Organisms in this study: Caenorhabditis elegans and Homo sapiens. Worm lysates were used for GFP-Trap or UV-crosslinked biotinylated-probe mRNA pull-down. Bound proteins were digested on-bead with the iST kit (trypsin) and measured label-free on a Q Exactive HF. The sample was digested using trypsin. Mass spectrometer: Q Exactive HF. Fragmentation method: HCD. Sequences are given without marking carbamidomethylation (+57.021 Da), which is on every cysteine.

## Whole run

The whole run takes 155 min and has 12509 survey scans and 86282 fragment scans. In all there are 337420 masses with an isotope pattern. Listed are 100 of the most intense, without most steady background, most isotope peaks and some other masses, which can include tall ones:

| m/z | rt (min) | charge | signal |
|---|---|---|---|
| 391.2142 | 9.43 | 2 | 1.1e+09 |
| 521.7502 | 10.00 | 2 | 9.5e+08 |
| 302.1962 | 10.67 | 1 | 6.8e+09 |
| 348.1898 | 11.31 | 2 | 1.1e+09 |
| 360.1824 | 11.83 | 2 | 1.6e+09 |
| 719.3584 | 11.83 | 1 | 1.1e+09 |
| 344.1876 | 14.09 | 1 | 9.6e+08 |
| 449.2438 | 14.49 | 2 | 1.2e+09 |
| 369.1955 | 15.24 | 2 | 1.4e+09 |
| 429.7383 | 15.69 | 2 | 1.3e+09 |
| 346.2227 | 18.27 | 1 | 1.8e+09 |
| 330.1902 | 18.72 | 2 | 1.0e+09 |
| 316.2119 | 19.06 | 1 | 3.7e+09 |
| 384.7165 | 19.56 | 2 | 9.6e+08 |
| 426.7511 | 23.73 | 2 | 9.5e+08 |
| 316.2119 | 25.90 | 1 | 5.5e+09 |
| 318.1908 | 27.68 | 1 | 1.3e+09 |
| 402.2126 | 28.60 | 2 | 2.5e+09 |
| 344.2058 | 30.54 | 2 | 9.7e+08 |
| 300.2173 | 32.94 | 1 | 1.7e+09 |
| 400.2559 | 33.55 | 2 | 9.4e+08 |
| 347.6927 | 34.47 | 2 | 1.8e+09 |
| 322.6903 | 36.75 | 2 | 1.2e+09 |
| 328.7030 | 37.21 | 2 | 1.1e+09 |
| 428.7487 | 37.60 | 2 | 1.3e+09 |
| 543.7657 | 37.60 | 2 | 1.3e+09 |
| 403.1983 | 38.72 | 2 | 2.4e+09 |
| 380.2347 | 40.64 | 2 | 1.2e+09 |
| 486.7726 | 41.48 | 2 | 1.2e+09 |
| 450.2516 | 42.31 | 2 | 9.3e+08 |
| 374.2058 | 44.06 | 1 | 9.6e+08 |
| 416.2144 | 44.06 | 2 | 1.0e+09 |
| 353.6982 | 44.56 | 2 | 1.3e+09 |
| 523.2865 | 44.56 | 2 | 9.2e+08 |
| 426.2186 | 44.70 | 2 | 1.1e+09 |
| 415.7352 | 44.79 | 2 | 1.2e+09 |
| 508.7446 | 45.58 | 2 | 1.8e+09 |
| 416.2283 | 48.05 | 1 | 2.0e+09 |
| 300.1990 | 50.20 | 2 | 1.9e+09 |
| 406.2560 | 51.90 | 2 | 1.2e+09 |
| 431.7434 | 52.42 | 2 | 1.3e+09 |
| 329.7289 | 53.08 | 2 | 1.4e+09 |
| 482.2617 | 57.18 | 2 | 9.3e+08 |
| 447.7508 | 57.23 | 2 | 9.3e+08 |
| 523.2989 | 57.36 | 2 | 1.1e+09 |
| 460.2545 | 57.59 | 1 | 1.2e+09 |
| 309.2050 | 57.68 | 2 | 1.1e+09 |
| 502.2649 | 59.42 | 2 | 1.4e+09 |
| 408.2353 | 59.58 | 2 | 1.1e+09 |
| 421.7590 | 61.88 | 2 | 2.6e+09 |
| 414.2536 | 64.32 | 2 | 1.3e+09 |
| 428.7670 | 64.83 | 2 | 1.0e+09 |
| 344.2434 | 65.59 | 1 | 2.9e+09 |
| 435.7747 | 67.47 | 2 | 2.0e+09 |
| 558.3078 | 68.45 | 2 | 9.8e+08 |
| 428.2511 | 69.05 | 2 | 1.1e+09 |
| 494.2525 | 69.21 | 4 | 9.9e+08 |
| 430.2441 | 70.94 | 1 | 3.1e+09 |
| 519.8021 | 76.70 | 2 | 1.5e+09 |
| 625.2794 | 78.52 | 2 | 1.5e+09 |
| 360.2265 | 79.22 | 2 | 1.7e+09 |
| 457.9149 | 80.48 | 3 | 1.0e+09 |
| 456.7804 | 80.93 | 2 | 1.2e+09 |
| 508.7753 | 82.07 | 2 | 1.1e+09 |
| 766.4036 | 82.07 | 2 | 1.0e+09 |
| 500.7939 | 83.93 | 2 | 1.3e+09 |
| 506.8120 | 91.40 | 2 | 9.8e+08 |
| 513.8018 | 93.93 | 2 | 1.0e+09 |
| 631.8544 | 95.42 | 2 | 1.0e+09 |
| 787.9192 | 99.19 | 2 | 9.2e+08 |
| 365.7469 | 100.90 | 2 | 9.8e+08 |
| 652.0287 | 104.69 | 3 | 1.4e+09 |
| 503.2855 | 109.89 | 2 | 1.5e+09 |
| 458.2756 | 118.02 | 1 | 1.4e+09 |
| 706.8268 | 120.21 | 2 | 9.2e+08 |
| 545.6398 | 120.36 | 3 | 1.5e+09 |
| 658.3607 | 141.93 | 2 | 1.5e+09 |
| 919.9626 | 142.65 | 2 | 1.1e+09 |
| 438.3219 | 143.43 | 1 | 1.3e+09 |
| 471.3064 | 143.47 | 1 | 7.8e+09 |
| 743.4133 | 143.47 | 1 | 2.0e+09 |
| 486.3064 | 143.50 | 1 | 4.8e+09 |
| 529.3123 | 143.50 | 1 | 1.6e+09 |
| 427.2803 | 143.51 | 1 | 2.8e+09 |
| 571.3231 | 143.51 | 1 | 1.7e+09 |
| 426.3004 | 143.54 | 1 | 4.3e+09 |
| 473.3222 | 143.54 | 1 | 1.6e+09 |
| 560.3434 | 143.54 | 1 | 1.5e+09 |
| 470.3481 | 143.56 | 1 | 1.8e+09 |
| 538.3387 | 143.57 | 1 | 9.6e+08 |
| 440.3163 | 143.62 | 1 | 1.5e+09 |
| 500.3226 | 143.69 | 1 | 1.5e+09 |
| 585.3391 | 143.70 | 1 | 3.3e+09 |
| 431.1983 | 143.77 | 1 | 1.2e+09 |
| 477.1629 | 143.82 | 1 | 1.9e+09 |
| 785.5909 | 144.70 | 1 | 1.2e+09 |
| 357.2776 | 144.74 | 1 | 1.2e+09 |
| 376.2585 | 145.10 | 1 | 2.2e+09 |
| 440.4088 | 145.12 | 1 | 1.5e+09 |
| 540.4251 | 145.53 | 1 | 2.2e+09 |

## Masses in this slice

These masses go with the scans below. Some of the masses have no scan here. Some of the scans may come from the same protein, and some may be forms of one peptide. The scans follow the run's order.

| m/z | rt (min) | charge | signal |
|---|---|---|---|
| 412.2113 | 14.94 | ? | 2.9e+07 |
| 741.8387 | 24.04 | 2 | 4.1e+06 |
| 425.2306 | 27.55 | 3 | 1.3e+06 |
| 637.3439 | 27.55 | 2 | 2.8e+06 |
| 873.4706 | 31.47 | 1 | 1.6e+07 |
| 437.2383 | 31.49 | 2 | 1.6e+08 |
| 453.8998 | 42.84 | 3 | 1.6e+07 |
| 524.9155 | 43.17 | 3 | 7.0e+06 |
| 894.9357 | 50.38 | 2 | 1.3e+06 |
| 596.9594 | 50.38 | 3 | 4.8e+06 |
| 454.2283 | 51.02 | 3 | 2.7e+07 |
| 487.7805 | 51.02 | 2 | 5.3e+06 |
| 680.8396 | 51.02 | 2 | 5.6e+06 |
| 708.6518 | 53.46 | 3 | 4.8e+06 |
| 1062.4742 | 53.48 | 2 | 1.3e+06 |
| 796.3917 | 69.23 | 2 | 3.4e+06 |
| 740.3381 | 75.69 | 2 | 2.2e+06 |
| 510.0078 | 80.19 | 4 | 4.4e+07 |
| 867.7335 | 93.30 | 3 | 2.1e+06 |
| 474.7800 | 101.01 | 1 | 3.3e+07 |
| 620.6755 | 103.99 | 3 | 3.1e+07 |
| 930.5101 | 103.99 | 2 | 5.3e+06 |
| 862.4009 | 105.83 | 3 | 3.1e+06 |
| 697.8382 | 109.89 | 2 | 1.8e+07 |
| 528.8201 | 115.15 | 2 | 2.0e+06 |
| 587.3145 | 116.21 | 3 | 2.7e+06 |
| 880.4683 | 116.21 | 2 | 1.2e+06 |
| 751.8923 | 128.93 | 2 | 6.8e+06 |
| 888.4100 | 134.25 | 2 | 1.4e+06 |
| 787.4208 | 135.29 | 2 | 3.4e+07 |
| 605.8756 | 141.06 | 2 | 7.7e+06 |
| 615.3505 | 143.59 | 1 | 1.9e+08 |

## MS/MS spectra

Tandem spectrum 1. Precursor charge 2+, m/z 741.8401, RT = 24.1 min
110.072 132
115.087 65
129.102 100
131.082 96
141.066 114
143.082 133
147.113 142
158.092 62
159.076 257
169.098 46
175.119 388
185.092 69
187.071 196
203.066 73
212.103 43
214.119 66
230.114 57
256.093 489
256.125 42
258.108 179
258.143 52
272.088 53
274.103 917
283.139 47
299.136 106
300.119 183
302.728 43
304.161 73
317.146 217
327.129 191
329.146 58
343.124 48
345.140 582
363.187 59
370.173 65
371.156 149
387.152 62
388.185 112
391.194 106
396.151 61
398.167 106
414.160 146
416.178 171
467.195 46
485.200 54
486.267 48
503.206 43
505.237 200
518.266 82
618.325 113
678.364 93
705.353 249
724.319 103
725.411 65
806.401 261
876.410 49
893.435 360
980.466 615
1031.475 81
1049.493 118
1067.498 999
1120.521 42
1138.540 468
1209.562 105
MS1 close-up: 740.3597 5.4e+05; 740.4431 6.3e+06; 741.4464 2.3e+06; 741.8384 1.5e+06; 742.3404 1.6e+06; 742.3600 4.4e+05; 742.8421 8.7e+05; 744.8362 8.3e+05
Peptide call: ASDAASSSTSINSER
Confidence in the match: 99%
Source protein: Protein CLASP-2 (cls-2, P32744)
Peak identities: y10+ 1067.498, b3+ 274.103, y9+ 980.466, b4+ 345.140, b3-H2O+ 256.093, y11+ 1138.540, y1+ 175.119, y8+ 893.435, y7+ 806.401, b2+ 159.076, y6+ 705.353, a4+ 317.146, y4+ 505.237, internal DA 187.071, b4-H2O+ 327.129, internal DAA 258.108, b5+ 416.178, internal AA 143.082, y10-H2O+ 1049.493, b2-H2O+ 141.066, y5+ 618.325, a5+ 388.185, y3+ 391.194, b5-H2O+ 398.167, y12+ 1209.562, a2+ 131.082, y2+ 304.161, internal SD 203.066, internal AA-CO 115.087, y1-NH3+ 158.092, internal AAS 230.114, b6-H2O+ 485.200, y8-NH3+ 876.410, b6+ 503.206, internal AAS-H2O 212.103, y11-H2O+ 1120.521

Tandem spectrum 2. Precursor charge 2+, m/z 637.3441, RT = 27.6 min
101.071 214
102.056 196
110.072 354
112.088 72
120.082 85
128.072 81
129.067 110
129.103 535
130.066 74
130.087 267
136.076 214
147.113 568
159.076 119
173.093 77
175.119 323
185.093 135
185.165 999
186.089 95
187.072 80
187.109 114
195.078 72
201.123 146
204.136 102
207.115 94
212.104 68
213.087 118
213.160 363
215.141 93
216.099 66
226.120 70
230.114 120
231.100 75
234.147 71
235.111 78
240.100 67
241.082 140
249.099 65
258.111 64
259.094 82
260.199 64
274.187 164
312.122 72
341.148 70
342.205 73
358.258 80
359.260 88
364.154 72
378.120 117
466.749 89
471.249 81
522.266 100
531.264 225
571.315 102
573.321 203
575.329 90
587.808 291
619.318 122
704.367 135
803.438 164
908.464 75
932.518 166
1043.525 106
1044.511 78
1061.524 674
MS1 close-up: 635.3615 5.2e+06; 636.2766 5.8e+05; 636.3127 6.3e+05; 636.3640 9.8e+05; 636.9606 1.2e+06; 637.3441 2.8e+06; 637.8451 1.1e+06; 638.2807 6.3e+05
Peptide call: VIEEVERQSGK
Confidence in the match: 99%
Source protein: Annexin (nex-3, Q27473)
Peak identities: a2+ 185.165, y9+ 1061.524, y1+ 147.113, y1-H2O+ 129.103, b2+ 213.160, y10++ 587.808, y1-NH3+ 130.087, y9++ 531.264, Q immonium 101.071, E immonium 102.056, y7+ 803.438, internal EE-H2O 241.082, y6+ 704.367, y2-NH3+ 187.109, y9-H2O+ 1043.525, y2+ 204.136, y9-H2O++ 522.266, y5+ 575.329, y8++ 466.749, internal EE 259.094, b4+ 471.249, y9-NH3+ 1044.511, internal EE-CO 231.100, b3+ 342.205, R-NH3 immonium 112.088, internal QS 216.099

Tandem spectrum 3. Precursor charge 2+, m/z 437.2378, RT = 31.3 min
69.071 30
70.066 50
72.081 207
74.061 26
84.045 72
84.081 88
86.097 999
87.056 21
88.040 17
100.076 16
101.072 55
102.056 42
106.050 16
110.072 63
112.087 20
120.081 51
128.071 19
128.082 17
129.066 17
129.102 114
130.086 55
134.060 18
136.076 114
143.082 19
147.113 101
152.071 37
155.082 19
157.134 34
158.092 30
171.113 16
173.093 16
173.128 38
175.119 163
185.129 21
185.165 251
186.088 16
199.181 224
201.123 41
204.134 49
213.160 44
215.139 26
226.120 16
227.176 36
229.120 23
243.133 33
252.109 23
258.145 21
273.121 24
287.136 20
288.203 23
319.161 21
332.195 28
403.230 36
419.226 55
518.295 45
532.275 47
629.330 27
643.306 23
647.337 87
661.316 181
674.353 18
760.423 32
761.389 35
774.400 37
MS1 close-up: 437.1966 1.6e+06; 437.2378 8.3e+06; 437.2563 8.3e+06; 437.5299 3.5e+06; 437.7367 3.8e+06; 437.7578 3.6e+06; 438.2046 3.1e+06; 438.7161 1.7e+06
Against scan 2, this peptide measures about 400.21 Da lighter. Recurring here: scan 2's b2+. Moved by the same mass: scan 2's y5+ to 175.119 (y1+ here), y7+ to 403.230 (y3+ here), y9+ to 661.316 (y5+ here).
Peptide call: VIEEVER
Confidence in the match: 98%
Source protein: Annexin (nex-3, Q27473)
Peak identities: L/I immonium 86.097, a2+ 185.165, V immonium 72.081, y5+ 661.316, y1+ 175.119, E-H2O immonium 84.045, y4+ 532.275, b2+ 213.160, E immonium 102.056, internal EV-CO 201.123, y6+ 774.400, y3+ 403.230, internal IE 243.133, y1-NH3+ 158.092, internal IE-CO 215.139, y5-H2O+ 643.306, internal EV 229.120, y2-NH3+ 287.136, R-NH3 immonium 112.087

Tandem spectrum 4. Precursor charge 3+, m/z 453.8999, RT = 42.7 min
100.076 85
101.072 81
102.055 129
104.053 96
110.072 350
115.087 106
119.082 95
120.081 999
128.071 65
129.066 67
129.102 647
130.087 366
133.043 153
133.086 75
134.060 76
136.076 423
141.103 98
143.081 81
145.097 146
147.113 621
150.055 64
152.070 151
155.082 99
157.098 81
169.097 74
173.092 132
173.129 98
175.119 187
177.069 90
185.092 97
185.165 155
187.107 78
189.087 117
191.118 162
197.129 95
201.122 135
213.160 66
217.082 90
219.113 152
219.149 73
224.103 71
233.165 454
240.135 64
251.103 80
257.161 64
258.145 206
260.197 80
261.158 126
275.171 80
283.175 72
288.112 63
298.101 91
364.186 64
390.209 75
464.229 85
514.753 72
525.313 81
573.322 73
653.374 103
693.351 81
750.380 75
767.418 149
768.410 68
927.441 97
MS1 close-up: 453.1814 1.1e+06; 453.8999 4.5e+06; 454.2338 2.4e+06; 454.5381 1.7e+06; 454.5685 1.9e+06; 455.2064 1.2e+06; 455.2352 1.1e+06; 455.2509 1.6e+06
Peptide call: IFATCNGAHIQK
Confidence in the match: 99%
Source protein: Annexin (nex-3, Q27473)
Peak identities: F immonium 120.081, y1-H2O+ 129.102, y1+ 147.113, a2+ 233.165, y1-NH3+ 130.087, H immonium 110.072, y2-NH3+ 258.145, internal FA-CO 191.118, C(cam) immonium 133.043, internal FA 219.113, y7+ 767.418, internal AT-CO 145.097, internal AT 173.092, b2+ 261.158, y6+ 653.374, internal AT-H2O 155.082, y8+ 927.441, y8++ 464.229, Q immonium 101.072, y4+ 525.313, y2+ 275.171, y7-NH3+ 750.380, y9++ 514.753, internal GA 129.066, y2-H2O+ 257.161

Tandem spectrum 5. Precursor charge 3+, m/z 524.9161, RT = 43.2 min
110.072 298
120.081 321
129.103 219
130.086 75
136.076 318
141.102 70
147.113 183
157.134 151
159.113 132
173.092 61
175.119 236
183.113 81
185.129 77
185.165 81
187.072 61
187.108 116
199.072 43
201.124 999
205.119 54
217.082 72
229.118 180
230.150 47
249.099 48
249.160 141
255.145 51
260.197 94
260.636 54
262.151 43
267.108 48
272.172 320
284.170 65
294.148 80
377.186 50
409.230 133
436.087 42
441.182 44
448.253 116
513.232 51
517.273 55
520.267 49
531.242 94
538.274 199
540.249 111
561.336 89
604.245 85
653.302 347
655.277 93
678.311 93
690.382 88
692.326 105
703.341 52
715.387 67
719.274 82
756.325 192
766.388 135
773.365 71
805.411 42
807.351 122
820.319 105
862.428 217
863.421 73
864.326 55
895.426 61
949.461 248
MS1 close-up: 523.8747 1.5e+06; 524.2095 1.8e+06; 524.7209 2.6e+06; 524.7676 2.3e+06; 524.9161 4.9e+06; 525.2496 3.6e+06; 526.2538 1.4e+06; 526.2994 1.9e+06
Peptide call: KGEESFEIDEHPR
Confidence in the match: 99%
Source protein: 3-ketoacyl-CoA thiolase, mitochondrial (acaa-2, O45552)
Peak identities: y5+ 653.302, F immonium 120.081, y2+ 272.172, H immonium 110.072, y1+ 175.119, y4+ 538.274, y6+ 766.388, y3+ 409.230, b7+ 807.351, b5+ 531.242, b6+ 678.311, y7+ 895.426, y3++ 205.119, y4-H2O++ 260.636, b5-H2O+ 513.232, y2-NH3+ 255.145, y4-H2O+ 520.267
Likely co-fragmented peptide: DLTDYM[+15.9949]M[+15.9949]K [z=2] - y1+ 147.113, b2+ 229.118, y2+ 294.148, y3+ 441.182, y4+ 604.245, y5+ 719.274, y6+ 820.319

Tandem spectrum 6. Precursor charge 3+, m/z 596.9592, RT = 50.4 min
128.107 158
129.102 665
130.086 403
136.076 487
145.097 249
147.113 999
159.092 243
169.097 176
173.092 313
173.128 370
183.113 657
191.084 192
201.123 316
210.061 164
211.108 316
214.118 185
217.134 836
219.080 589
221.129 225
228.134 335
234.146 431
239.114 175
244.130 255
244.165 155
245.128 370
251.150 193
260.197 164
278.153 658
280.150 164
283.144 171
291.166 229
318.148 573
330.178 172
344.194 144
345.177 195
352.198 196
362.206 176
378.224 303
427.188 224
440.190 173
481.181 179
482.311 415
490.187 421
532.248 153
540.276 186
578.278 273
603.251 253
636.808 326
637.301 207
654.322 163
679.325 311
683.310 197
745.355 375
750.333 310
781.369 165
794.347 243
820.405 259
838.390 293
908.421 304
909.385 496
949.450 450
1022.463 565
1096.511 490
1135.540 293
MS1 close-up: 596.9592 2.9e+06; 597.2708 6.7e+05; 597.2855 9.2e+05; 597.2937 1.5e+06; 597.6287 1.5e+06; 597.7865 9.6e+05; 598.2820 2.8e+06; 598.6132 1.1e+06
Peptide call: LNSTTHLIDDTSEQSK
Confidence in the match: 99%
Source protein: Protein CLASP-2 (cls-2, P32744)
Peak identities: y1+ 147.113, y1-H2O+ 129.102, y9+ 1022.463, y8+ 909.385, y2+ 234.146, y1-NH3+ 130.086, b2+ 228.134, y11++ 636.808, b2-NH3+ 211.108, y3-NH3++ 173.092, y6+ 679.325, y15++ 838.390, y10+ 1135.540, y5+ 578.278, y7+ 794.347, b6-NH3+ 637.301, internal THL 352.198, y3-NH3+ 345.177, y3+ 362.206, y14++ 781.369, b6+ 654.322, y3-H2O+ 344.194

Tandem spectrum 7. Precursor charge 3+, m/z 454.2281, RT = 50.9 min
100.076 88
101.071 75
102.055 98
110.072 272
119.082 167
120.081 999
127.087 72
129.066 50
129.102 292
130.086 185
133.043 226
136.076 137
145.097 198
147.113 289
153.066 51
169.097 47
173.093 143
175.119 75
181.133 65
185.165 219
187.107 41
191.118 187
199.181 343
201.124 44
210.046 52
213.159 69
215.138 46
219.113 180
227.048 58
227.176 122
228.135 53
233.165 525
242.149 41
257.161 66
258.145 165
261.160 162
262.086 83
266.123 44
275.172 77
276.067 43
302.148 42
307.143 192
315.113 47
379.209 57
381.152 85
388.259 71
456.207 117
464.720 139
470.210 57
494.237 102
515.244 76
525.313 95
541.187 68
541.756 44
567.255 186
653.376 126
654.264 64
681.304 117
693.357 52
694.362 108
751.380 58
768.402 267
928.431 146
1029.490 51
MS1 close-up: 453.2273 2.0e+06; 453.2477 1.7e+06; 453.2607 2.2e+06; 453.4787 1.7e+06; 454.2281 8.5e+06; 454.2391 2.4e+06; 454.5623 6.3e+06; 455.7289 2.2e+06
Relative to scan 4, the neutral mass is about 0.98 Da heavier. The peaks in common include that scan's b2+, y1+, y2+, y4+ and y6+. Shifted by that mass, divided by the ion's charge: scan 4's y7+ to 768.402, y8+ to 928.431, y8++ to 464.720, y9++ to 515.244.
Peptide call: IFATCN[+0.9840]GAHIQK
Confidence in the match: 99%
Source protein: Annexin (nex-3, Q27473)
Peak identities: F immonium 120.081, a2+ 233.165, y1-H2O+ 129.102, y1+ 147.113, H immonium 110.072, y7+ 768.402, C(cam) immonium 133.043, internal AT-CO 145.097, internal FA-CO 191.118, y1-NH3+ 130.086, internal FA 219.113, y2-NH3+ 258.145, b2+ 261.160, y8+ 928.431, internal AT 173.093, y8++ 464.720, y6+ 653.376, y8-NH3++ 456.207, y4+ 525.313, internal N[+0.9840]GAH 381.152, internal TC 262.086, y2+ 275.172, y9++ 515.244, Q immonium 101.071, y3+ 388.259, y2-H2O+ 257.161, y7-NH3+ 751.380, internal HIQ 379.209, y9+ 1029.490, internal GA 129.066, y10-H2O++ 541.756, internal CN[+0.9840] 276.067, internal IQ 242.149

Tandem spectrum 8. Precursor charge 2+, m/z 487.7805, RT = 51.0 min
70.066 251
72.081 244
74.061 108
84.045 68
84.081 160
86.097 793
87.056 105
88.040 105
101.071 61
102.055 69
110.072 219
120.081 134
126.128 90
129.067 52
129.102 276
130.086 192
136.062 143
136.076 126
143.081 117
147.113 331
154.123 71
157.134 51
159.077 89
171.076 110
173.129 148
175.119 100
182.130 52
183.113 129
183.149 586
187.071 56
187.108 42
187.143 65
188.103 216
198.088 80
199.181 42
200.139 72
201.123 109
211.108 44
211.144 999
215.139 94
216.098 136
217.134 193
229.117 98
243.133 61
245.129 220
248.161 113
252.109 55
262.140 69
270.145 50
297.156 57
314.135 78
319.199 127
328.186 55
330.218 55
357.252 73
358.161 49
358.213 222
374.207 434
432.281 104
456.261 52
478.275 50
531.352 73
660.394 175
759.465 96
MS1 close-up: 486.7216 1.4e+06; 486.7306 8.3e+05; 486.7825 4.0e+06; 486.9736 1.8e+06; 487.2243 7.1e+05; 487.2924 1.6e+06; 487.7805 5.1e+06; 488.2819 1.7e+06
Peptide call: NTVEVLATK
Confidence in the match: 99%
Source protein: CHANNEL_COLICIN domain-containing protein (C03B1.14, Q95QY5)
Peak identities: L/I immonium 86.097, y1+ 147.113, y1-H2O+ 129.102, V immonium 72.081, a2+ 188.103, y1-NH3+ 130.086, y6+ 660.394, K-NH3 immonium 84.081, b2+ 216.098, y3+ 319.199, y2+ 248.161, T immonium 74.061, a1+ 87.056, y4+ 432.281, y7+ 759.465, b2-H2O+ 198.088, y5+ 531.352, E immonium 102.055, E-H2O immonium 84.045, b3-H2O+ 297.156, internal VEV 328.186

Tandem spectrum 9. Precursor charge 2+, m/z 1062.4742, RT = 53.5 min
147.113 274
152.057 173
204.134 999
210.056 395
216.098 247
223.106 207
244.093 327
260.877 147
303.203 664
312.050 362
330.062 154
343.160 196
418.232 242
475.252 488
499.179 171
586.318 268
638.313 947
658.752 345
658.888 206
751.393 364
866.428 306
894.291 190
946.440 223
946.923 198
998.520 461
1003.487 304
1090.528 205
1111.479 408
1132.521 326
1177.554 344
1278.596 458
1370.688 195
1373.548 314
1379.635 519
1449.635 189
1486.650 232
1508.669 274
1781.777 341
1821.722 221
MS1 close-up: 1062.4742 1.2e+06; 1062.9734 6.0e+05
Peptide call: VDQGSEETTSSHDIYGDVGK
Confidence in the match: 99%
Source protein: Isoform b of Serine palmitoyltransferase 2 (sptl-2, Q20375-2) (or a close relative)
Peak identities: y2+ 204.134, y6+ 638.313, y3+ 303.203, y13+ 1379.635, y5+ 475.252, y12+ 1278.596, y7+ 751.393, y11+ 1177.554, y17+ 1781.777, internal DQ 244.093, b13+ 1373.548, y8+ 866.428, y9+ 1003.487, y14+ 1508.669, y1+ 147.113, internal DQ-CO 216.098, y4+ 418.232, b14+ 1486.650, b17+ 1821.722, y10+ 1090.528, y18-NH3++ 946.923, b3+ 343.160

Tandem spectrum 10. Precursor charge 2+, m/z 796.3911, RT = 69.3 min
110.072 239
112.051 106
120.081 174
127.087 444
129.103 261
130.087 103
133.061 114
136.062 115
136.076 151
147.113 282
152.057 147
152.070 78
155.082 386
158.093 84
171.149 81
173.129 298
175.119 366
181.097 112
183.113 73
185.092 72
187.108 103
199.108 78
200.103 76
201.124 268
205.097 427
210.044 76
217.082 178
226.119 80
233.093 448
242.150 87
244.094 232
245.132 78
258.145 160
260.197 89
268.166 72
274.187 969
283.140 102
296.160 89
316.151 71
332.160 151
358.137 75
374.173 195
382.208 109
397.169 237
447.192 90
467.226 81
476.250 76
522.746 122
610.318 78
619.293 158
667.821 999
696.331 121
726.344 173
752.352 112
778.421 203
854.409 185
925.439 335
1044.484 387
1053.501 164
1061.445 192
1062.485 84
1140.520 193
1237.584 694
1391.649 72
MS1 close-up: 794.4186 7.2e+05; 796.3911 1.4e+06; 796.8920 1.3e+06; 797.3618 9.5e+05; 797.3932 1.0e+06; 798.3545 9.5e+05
Peptide call: SLGPPSQAQSYSDVR
Confidence in the match: 99%
Source protein: Paxillin homolog 1 (pxl-1, Q09476)
Peak identities: y12++ 667.821, y2+ 274.187, y11+ 1237.584, internal GP-CO 127.087, internal GP 155.082, y1+ 175.119, y8+ 925.439, a2+ 173.129, b2+ 201.124, y10+ 1140.520, y7+ 854.409, y6+ 726.344, y9+ 1053.501, b3+ 258.145, y11++ 619.293, Y immonium 136.076, y13++ 696.331, y1-NH3+ 158.093, y4+ 476.250, internal QA 200.103, b2-H2O+ 183.113, internal PS 185.092, internal LGP 268.166, y13+ 1391.649

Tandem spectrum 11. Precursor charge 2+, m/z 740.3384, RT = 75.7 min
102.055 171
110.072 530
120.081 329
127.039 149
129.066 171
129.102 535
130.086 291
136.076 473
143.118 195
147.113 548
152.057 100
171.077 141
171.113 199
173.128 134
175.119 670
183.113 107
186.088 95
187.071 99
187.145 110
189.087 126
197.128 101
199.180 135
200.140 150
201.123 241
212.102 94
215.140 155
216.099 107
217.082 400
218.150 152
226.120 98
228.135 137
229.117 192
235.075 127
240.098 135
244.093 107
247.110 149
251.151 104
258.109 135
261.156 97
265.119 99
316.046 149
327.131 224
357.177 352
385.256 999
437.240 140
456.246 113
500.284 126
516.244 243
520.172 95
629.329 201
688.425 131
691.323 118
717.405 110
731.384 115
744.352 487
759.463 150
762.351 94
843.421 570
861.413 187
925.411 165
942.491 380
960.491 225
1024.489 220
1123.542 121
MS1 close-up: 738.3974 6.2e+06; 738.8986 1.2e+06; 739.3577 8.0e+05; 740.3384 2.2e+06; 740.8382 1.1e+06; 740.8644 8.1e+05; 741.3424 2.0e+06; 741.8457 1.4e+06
Peptide call: TDSSM[+15.9949]VVDEDPLR
Confidence in the match: 99%
Source protein: Mitochondrial fission factor (mff-2, P91344)
Peak identities: y3+ 385.256, y1+ 175.119, y7+ 843.421, y6+ 744.352, b2+ 217.082, y8+ 942.491, y5+ 629.329, E immonium 102.055, a2+ 189.087, y4+ 500.284, b5-H2O+ 520.172

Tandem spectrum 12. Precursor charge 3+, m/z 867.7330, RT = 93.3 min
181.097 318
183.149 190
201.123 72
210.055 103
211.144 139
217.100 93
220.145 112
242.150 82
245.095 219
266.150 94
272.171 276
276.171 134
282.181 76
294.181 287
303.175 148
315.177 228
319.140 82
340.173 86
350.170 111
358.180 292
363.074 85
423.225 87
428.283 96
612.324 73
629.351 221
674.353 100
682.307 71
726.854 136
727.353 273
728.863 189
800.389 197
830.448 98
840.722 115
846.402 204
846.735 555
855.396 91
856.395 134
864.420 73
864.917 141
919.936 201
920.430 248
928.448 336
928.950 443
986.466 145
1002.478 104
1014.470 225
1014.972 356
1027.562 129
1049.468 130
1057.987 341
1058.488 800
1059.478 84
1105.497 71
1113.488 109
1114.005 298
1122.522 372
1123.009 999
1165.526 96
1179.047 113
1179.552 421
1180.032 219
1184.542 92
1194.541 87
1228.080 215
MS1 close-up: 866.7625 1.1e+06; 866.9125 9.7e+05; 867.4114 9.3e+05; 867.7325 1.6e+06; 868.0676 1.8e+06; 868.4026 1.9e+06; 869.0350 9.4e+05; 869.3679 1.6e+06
Peptide call: M[+15.9949]PIESGDQQFGNVYFQDNSRPR
Confidence in the match: 90%
Source protein: CX domain-containing protein (CELE_H06I04.6, C7GIK1)
Peak identities: y18++ 13C 1058.488, precursor-CH4SO+++ 13C 846.735, y15++ 13C 928.950, y19++ 1122.522, y17++ 13C 1014.972, y18++ 1057.987, y15++ 928.448, b2-CH4SO+ 181.097, y19-NH3++ 1114.005, b3+ 358.180, b3-CH4SO+ 294.181, y2+ 272.171, y6-NH3+ 727.353, y15-NH3++ 13C 920.430, y5++ 315.177, y17++ 1014.470, y5+ 629.351, b2+ 245.095, precursor-CH4SO+++ 846.402, y15-NH3++ 919.936, y13++ 800.389, y14++ 13C 864.917, y12++ 726.854, y18-NH3++ 1049.468, y20++ 1179.047, y19-H2O++ 1113.488, y8-NH3+ 1002.478, b20++ 1165.526, a2+ 217.100, y7-NH3+ 855.396, b4-CH4SO+ 423.225, b3-H2O+ 340.173, internal FGN 319.140, y5-NH3+ 612.324, y14++ 864.420, b7-CH4SO+ 682.307

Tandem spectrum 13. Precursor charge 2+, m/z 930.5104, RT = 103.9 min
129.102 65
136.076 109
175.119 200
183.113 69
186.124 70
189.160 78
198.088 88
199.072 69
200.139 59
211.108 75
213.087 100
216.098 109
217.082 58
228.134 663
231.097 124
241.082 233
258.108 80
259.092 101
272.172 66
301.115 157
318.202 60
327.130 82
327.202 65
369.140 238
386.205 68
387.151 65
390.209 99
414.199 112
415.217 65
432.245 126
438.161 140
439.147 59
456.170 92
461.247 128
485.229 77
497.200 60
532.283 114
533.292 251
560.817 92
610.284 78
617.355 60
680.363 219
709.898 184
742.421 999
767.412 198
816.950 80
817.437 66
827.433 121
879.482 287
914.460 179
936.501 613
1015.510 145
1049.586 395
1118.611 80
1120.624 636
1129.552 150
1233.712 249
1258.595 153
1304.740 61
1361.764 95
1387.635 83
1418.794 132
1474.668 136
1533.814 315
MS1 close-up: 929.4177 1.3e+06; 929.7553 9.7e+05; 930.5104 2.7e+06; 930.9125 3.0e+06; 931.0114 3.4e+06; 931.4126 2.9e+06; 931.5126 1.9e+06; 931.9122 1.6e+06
Peptide call: LNVN[+0.9840]GGAIALGHPLAASGAR
Confidence in the match: 99%
Source protein: 3-ketoacyl-CoA thiolase, mitochondrial (acaa-2, O45552)
Peak identities: y8+ 742.421, b2+ 228.134, y12+ 1120.624, y10+ 936.501, y11+ 1049.586, y17+ 1533.814, y9+ 879.482, y13+ 1233.712, y1+ 175.119, y17++ 767.412, y16++ 709.898, internal N[+0.9840]GGA 301.115, y16+ 1418.794, y5+ 461.247, y6+ 532.283, internal ASG 216.098, y4+ 390.209, y15+ 1361.764, y12++ 560.817, internal ASG-H2O 198.088, y18++ 816.950, b7-NH3+ 610.284, b2-NH3+ 211.108, b3+ 327.202, y14+ 1304.740, y13++ 617.355, a2+ 200.139

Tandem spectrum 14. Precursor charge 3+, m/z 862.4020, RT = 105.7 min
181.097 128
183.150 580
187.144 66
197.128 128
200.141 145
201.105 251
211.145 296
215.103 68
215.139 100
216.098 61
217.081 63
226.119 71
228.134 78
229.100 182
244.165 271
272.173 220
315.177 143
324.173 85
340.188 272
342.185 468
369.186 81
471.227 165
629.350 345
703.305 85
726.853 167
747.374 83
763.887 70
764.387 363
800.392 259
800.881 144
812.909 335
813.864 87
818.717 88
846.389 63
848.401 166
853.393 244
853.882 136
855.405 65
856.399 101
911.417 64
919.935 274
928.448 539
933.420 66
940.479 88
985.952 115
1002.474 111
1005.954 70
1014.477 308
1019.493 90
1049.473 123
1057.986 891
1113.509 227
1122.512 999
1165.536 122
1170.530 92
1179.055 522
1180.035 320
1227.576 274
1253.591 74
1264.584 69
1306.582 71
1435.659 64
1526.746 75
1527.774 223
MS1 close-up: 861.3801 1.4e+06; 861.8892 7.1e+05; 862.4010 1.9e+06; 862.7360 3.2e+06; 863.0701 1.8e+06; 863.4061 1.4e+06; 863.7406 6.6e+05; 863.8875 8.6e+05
Compared with scan 12, this peptide measures about 15.99 Da lighter. Shared peaks include scan 12's y5++, y12++, y13++, y15++, y17++, y18++, y19++ and y20++. Moved by the same mass: that scan's b2+ to 229.100, b3+ to 342.185.
Peptide call: MPIESGDQQFGNVYFQDNSRPR
Confidence in the match: 99%
Source protein: CX domain-containing protein (CELE_H06I04.6, C7GIK1)
Peak identities: y19++ 1122.512, y18++ 1057.986, internal PI-CO 183.150, y15++ 928.448, y20++ 1179.055, b3+ 342.185, y5+ 629.350, y17++ 1014.477, internal PI 211.145, y21++ 1227.576, y15-NH3++ 919.935, internal PIE 340.188, y13++ 800.392, a2+ 201.105, y19-H2O++ 1113.509, y2+ 272.173, b2+ 229.100, y12++ 726.853, b4+ 471.227, y5++ 315.177, y18-NH3++ 1049.473, y9-NH3+ 1165.536, y16++ 985.952, y8-NH3+ 1002.474, precursor-H2O+++ 856.399, y20-NH3++ 1170.530, y8+ 1019.493, y21+++ 818.717, b3-H2O+ 324.173, y17-NH3++ 1005.954, y7-NH3+ 855.405, y12-NH3+ 1435.659, internal ES 217.081

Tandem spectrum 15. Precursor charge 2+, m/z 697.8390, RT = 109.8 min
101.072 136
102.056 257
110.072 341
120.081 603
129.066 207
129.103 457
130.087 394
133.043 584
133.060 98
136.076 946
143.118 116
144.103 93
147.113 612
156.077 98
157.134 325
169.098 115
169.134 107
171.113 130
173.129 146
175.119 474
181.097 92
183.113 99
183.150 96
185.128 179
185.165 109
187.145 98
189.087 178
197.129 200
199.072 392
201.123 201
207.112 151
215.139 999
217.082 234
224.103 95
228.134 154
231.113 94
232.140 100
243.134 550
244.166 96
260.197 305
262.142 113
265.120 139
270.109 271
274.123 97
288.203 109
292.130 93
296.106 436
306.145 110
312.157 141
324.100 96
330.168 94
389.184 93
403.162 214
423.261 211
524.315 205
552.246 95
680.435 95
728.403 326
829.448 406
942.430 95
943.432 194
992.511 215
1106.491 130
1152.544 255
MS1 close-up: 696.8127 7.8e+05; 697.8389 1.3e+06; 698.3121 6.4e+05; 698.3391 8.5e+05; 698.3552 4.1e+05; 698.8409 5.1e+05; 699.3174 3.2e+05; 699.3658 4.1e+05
Peptide call: LECYTGFTYLK
Confidence in the match: 99%
Source protein: Activin_recp domain-containing protein (CELE_Y106G6D.8, Q7K7C1)
Peak identities: a2+ 215.139, Y immonium 136.076, y1+ 147.113, F immonium 120.081, C(cam) immonium 133.043, b2+ 243.134, y1-H2O+ 129.103, internal CY-CO 296.106, y7+ 829.448, y1-NH3+ 130.087, y6+ 728.403, y2+ 260.197, E immonium 102.056, y9+ 1152.544, y8+ 992.511, b3+ 403.162, y3+ 423.261, y4+ 524.315, internal YT 265.120, internal TGF 306.145, internal CY 324.100

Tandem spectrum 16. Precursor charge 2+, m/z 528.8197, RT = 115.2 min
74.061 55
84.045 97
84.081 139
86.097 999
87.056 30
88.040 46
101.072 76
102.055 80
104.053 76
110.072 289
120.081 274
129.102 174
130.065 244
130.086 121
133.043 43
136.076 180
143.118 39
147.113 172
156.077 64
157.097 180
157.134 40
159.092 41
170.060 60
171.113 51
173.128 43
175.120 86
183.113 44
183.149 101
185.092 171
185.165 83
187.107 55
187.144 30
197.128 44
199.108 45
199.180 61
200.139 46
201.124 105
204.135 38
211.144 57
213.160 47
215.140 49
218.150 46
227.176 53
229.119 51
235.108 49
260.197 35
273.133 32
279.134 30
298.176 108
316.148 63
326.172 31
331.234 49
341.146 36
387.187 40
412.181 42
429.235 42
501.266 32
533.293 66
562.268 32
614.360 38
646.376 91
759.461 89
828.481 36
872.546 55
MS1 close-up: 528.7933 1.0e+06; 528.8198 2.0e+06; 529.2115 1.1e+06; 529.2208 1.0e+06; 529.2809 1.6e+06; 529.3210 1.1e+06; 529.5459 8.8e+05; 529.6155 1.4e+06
Peptide call: SPLLISDLAK
Confidence in the match: 99%
Source protein: Isoform b of Serine palmitoyltransferase 2 (sptl-2, Q20375-2)
Peak identities: L/I immonium 86.097, a2+ 157.097, y1-H2O+ 129.102, y1+ 147.113, b2+ 185.092, K-NH3 immonium 84.081, y1-NH3+ 130.086, b3+ 298.176, y2-NH3+ 201.124, y6+ 646.376, y7+ 759.461, y5+ 533.293, internal ISD 316.148, y8+ 872.546, y3+ 331.234, y2+ 218.150, D immonium 88.040, y2-H2O+ 200.139, y4-NH3+ 429.235, internal SDLA 387.187

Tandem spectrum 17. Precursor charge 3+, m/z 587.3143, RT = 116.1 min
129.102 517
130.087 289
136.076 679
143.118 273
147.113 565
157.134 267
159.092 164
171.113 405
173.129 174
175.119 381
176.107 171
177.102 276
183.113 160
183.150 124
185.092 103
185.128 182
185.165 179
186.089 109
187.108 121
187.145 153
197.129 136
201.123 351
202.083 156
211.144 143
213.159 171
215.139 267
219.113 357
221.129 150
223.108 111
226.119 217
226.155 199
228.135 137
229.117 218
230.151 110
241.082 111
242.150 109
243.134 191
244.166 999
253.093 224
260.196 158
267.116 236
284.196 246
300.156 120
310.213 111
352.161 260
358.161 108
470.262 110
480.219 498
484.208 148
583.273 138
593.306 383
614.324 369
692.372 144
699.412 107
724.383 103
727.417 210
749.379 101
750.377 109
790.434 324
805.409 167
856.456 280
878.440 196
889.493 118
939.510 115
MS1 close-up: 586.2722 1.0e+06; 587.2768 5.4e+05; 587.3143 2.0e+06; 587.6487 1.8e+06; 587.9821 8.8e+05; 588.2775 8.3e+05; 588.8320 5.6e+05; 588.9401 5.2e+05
Peptide call: TRVAEGLEVDEFGLPK
Confidence in the match: 90%
Source protein: Charged multivesicular body protein 5 (vps-60, O16458)
Peak identities: y2+ 244.166, y1+ 147.113, y1-H2O+ 129.102, y11-H2O++ 593.306, b6+ 614.324, y1-NH3+ 130.087, b8+ 856.456, b7+ 727.417, y2-H2O+ 226.155, y7+ 805.409, internal VAE 300.156, b14-NH3++ 750.377, a7+ 699.412

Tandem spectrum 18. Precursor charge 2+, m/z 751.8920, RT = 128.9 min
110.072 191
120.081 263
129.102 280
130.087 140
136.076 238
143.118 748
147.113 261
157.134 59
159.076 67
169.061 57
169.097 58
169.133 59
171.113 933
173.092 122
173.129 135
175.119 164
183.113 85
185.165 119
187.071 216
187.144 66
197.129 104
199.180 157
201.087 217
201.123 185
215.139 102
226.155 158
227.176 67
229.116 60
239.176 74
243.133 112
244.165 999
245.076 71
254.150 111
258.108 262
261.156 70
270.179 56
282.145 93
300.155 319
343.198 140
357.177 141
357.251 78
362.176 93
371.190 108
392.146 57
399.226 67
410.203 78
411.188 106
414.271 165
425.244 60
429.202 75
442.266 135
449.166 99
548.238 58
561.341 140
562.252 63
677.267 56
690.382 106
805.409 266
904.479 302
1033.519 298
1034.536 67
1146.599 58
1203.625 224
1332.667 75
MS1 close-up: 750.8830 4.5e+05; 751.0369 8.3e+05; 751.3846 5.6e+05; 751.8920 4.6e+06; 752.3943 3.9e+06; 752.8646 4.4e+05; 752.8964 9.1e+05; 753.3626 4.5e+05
Compared with scan 17, this peptide measures about 257.15 Da lighter. The peaks in common include scan 17's y1+, y2+ and y7+. Shifted by that mass: that scan's b6+ to 357.177 (b4+ here).
Peptide call: VAEGLEVDEFGLPK
Confidence in the match: 99%
Source protein: Charged multivesicular body protein 5 (vps-60, O16458)
Peak identities: y2+ 244.165, b2+ 171.113, a2+ 143.118, b3+ 300.155, y8+ 904.479, y9+ 1033.519, y1-H2O+ 129.102, y7+ 805.409, F immonium 120.081, internal AEG 258.108, y1+ 147.113, y11+ 1203.625, internal AE 201.087, internal EG 187.071, internal EV-CO 201.123, y4+ 414.271, y2-H2O+ 226.155, b4+ 357.177, y1-NH3+ 130.087, y5+ 561.341, internal AE-CO 173.092, internal LE 243.133, internal AEGL 371.190, y6+ 690.382, internal LE-CO 215.139, internal DEFG 449.166, b3-H2O+ 282.145, y3+ 357.251, y12+ 1332.667, internal DE 245.076, internal EG-CO 159.076, internal GLEV 399.226, internal EV 229.116, y10+ 1146.599, internal EG-H2O 169.061, internal DEF 392.146

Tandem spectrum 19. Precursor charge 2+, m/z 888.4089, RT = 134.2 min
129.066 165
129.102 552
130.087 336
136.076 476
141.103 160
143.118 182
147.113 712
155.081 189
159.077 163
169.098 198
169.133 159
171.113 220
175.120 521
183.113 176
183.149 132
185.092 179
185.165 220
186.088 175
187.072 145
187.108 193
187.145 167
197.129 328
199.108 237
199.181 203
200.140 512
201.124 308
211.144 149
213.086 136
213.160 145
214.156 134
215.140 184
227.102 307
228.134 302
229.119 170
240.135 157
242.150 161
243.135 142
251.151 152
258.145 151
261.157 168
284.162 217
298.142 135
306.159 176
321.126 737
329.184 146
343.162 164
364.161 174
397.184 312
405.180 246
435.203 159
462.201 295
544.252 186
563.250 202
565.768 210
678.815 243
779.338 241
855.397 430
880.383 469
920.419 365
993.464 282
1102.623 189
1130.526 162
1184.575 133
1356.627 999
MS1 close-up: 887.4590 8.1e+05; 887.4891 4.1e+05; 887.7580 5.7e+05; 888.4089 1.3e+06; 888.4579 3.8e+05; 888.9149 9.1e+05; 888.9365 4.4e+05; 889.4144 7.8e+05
Peptide call: [+42.0106]-MFVPEHITATGDEMR
Confidence in the match: 99%
Source protein: Mitochondrial fission factor (mff-2, P91344)
Peak identities: y12+ 1356.627, b2+ 321.126, y1+ 175.120, y8+ 880.383, y9+ 993.464, y12++ 678.815, y7+ 779.338, y10++ 565.768, y2+ 306.159, internal PEH 364.161, y10+ 1130.526, y3+ 435.203

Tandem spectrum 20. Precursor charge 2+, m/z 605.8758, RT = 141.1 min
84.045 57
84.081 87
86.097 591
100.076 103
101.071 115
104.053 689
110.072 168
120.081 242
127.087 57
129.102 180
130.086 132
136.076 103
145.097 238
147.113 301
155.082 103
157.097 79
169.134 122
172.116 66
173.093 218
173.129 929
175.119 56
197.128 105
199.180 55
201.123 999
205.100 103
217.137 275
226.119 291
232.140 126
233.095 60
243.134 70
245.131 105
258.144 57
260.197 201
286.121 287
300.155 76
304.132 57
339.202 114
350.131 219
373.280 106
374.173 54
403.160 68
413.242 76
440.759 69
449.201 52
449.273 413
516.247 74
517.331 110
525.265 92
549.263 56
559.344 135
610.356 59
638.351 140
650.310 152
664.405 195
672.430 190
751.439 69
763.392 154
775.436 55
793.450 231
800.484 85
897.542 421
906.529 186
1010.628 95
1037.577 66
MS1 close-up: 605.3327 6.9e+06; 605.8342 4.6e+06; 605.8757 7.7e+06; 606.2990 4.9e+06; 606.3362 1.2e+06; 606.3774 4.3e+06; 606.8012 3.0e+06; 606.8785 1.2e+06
Peptide call: TVLPQIGELIK
Confidence in the match: 99%
Source protein: Protein CLASP-2 (cls-2, P32744)
Peak identities: b2+ 201.123, a2+ 173.129, L/I immonium 86.097, y8+ 897.542, y8++ 449.273, y1+ 147.113, internal PQ 226.119, y2+ 260.197, y6+ 672.430, y1-H2O+ 129.102, internal PQIGEL 638.351, y5+ 559.344, y1-NH3+ 130.086, Q immonium 101.071, internal LPQ 339.202, y3+ 373.280, y9+ 1010.628, internal PQIGE 525.265, K-NH3 immonium 84.081, y7+ 800.484, internal IGEL 413.242, internal IGE 300.155, internal EL 243.134, y8-NH3++ 440.759, E-H2O immonium 84.045

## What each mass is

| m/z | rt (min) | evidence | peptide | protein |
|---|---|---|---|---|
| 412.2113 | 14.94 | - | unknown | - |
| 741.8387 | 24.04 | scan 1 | ASDAASSSTSINSER | cls-2 |
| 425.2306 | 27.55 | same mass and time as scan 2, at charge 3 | VIEEVERQSGK | nex-3 |
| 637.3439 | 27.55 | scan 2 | VIEEVERQSGK | nex-3 |
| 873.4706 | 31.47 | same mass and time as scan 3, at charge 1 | VIEEVER | nex-3 |
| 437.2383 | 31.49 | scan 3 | VIEEVER | nex-3 |
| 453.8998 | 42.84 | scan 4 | IFATCNGAHIQK | nex-3 |
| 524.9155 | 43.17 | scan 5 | KGEESFEIDEHPR | acaa-2 |
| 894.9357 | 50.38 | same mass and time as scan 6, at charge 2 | LNSTTHLIDDTSEQSK | cls-2 |
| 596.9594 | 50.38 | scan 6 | LNSTTHLIDDTSEQSK | cls-2 |
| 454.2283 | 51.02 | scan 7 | IFATCN[+0.9840]GAHIQK | nex-3 |
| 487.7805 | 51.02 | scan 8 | NTVEVLATK | C03B1.14 |
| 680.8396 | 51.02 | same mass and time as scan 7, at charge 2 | IFATCN[+0.9840]GAHIQK | nex-3 |
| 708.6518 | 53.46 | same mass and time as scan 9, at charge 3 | VDQGSEETTSSHDIYGDVGK | sptl-2 (or a close relative) |
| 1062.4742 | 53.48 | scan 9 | VDQGSEETTSSHDIYGDVGK | sptl-2 (or a close relative) |
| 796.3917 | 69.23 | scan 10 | SLGPPSQAQSYSDVR | pxl-1 |
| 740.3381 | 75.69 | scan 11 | TDSSM[+15.9949]VVDEDPLR | mff-2 |
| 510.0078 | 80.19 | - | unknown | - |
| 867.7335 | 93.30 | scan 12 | M[+15.9949]PIESGDQQFGNVYFQDNSRPR | CX domain-containing protein (C7GIK1) |
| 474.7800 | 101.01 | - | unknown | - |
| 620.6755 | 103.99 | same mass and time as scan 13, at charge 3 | LNVN[+0.9840]GGAIALGHPLAASGAR | acaa-2 |
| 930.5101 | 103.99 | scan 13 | LNVN[+0.9840]GGAIALGHPLAASGAR | acaa-2 |
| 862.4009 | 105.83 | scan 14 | MPIESGDQQFGNVYFQDNSRPR | CX domain-containing protein (C7GIK1) |
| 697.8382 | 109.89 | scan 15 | LECYTGFTYLK | Activin_recp domain-containing protein (Q7K7C1) |
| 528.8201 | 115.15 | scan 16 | SPLLISDLAK | sptl-2 |
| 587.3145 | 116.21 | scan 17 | TRVAEGLEVDEFGLPK | vps-60 |
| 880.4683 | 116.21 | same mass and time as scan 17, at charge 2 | TRVAEGLEVDEFGLPK | vps-60 |
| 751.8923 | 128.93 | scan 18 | VAEGLEVDEFGLPK | vps-60 |
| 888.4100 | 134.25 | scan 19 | [+42.0106]-MFVPEHITATGDEMR | mff-2 |
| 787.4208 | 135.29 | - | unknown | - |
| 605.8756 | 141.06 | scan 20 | TVLPQIGELIK | cls-2 |
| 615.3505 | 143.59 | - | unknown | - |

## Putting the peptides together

- Scans 1, 6 and 20: 3 peptides of Protein CLASP-2 (cls-2, P32744). These scans cover residues 203-213, 259-273 and 774-789 of its 1020 residues.
- Scans 2, 3, 4 and 7: 3 peptides of Annexin (nex-3, Q27473). These scans cover residues 192-214 of its 317 residues.
- Scans 5 and 13: 2 peptides of 3-ketoacyl-CoA thiolase, mitochondrial (acaa-2, O45552). These scans cover residues 211-223 and 339-358 of its 394 residues.
- Scans 9 and 16: 2 peptides of Isoform b of Serine palmitoyltransferase 2 (sptl-2, Q20375-2). These scans cover residues 29-38 and 72-91 of its 586 residues. 1 of the peptides could also come from a close relative.
- Scans 11 and 19: 2 peptides of Mitochondrial fission factor (mff-2, P91344). These scans cover residues 1-15 and 98-110 of its 161 residues.
- Scans 17 and 18: 2 peptides of Charged multivesicular body protein 5 (vps-60, O16458). These scans cover residues 199-214 of its 217 residues.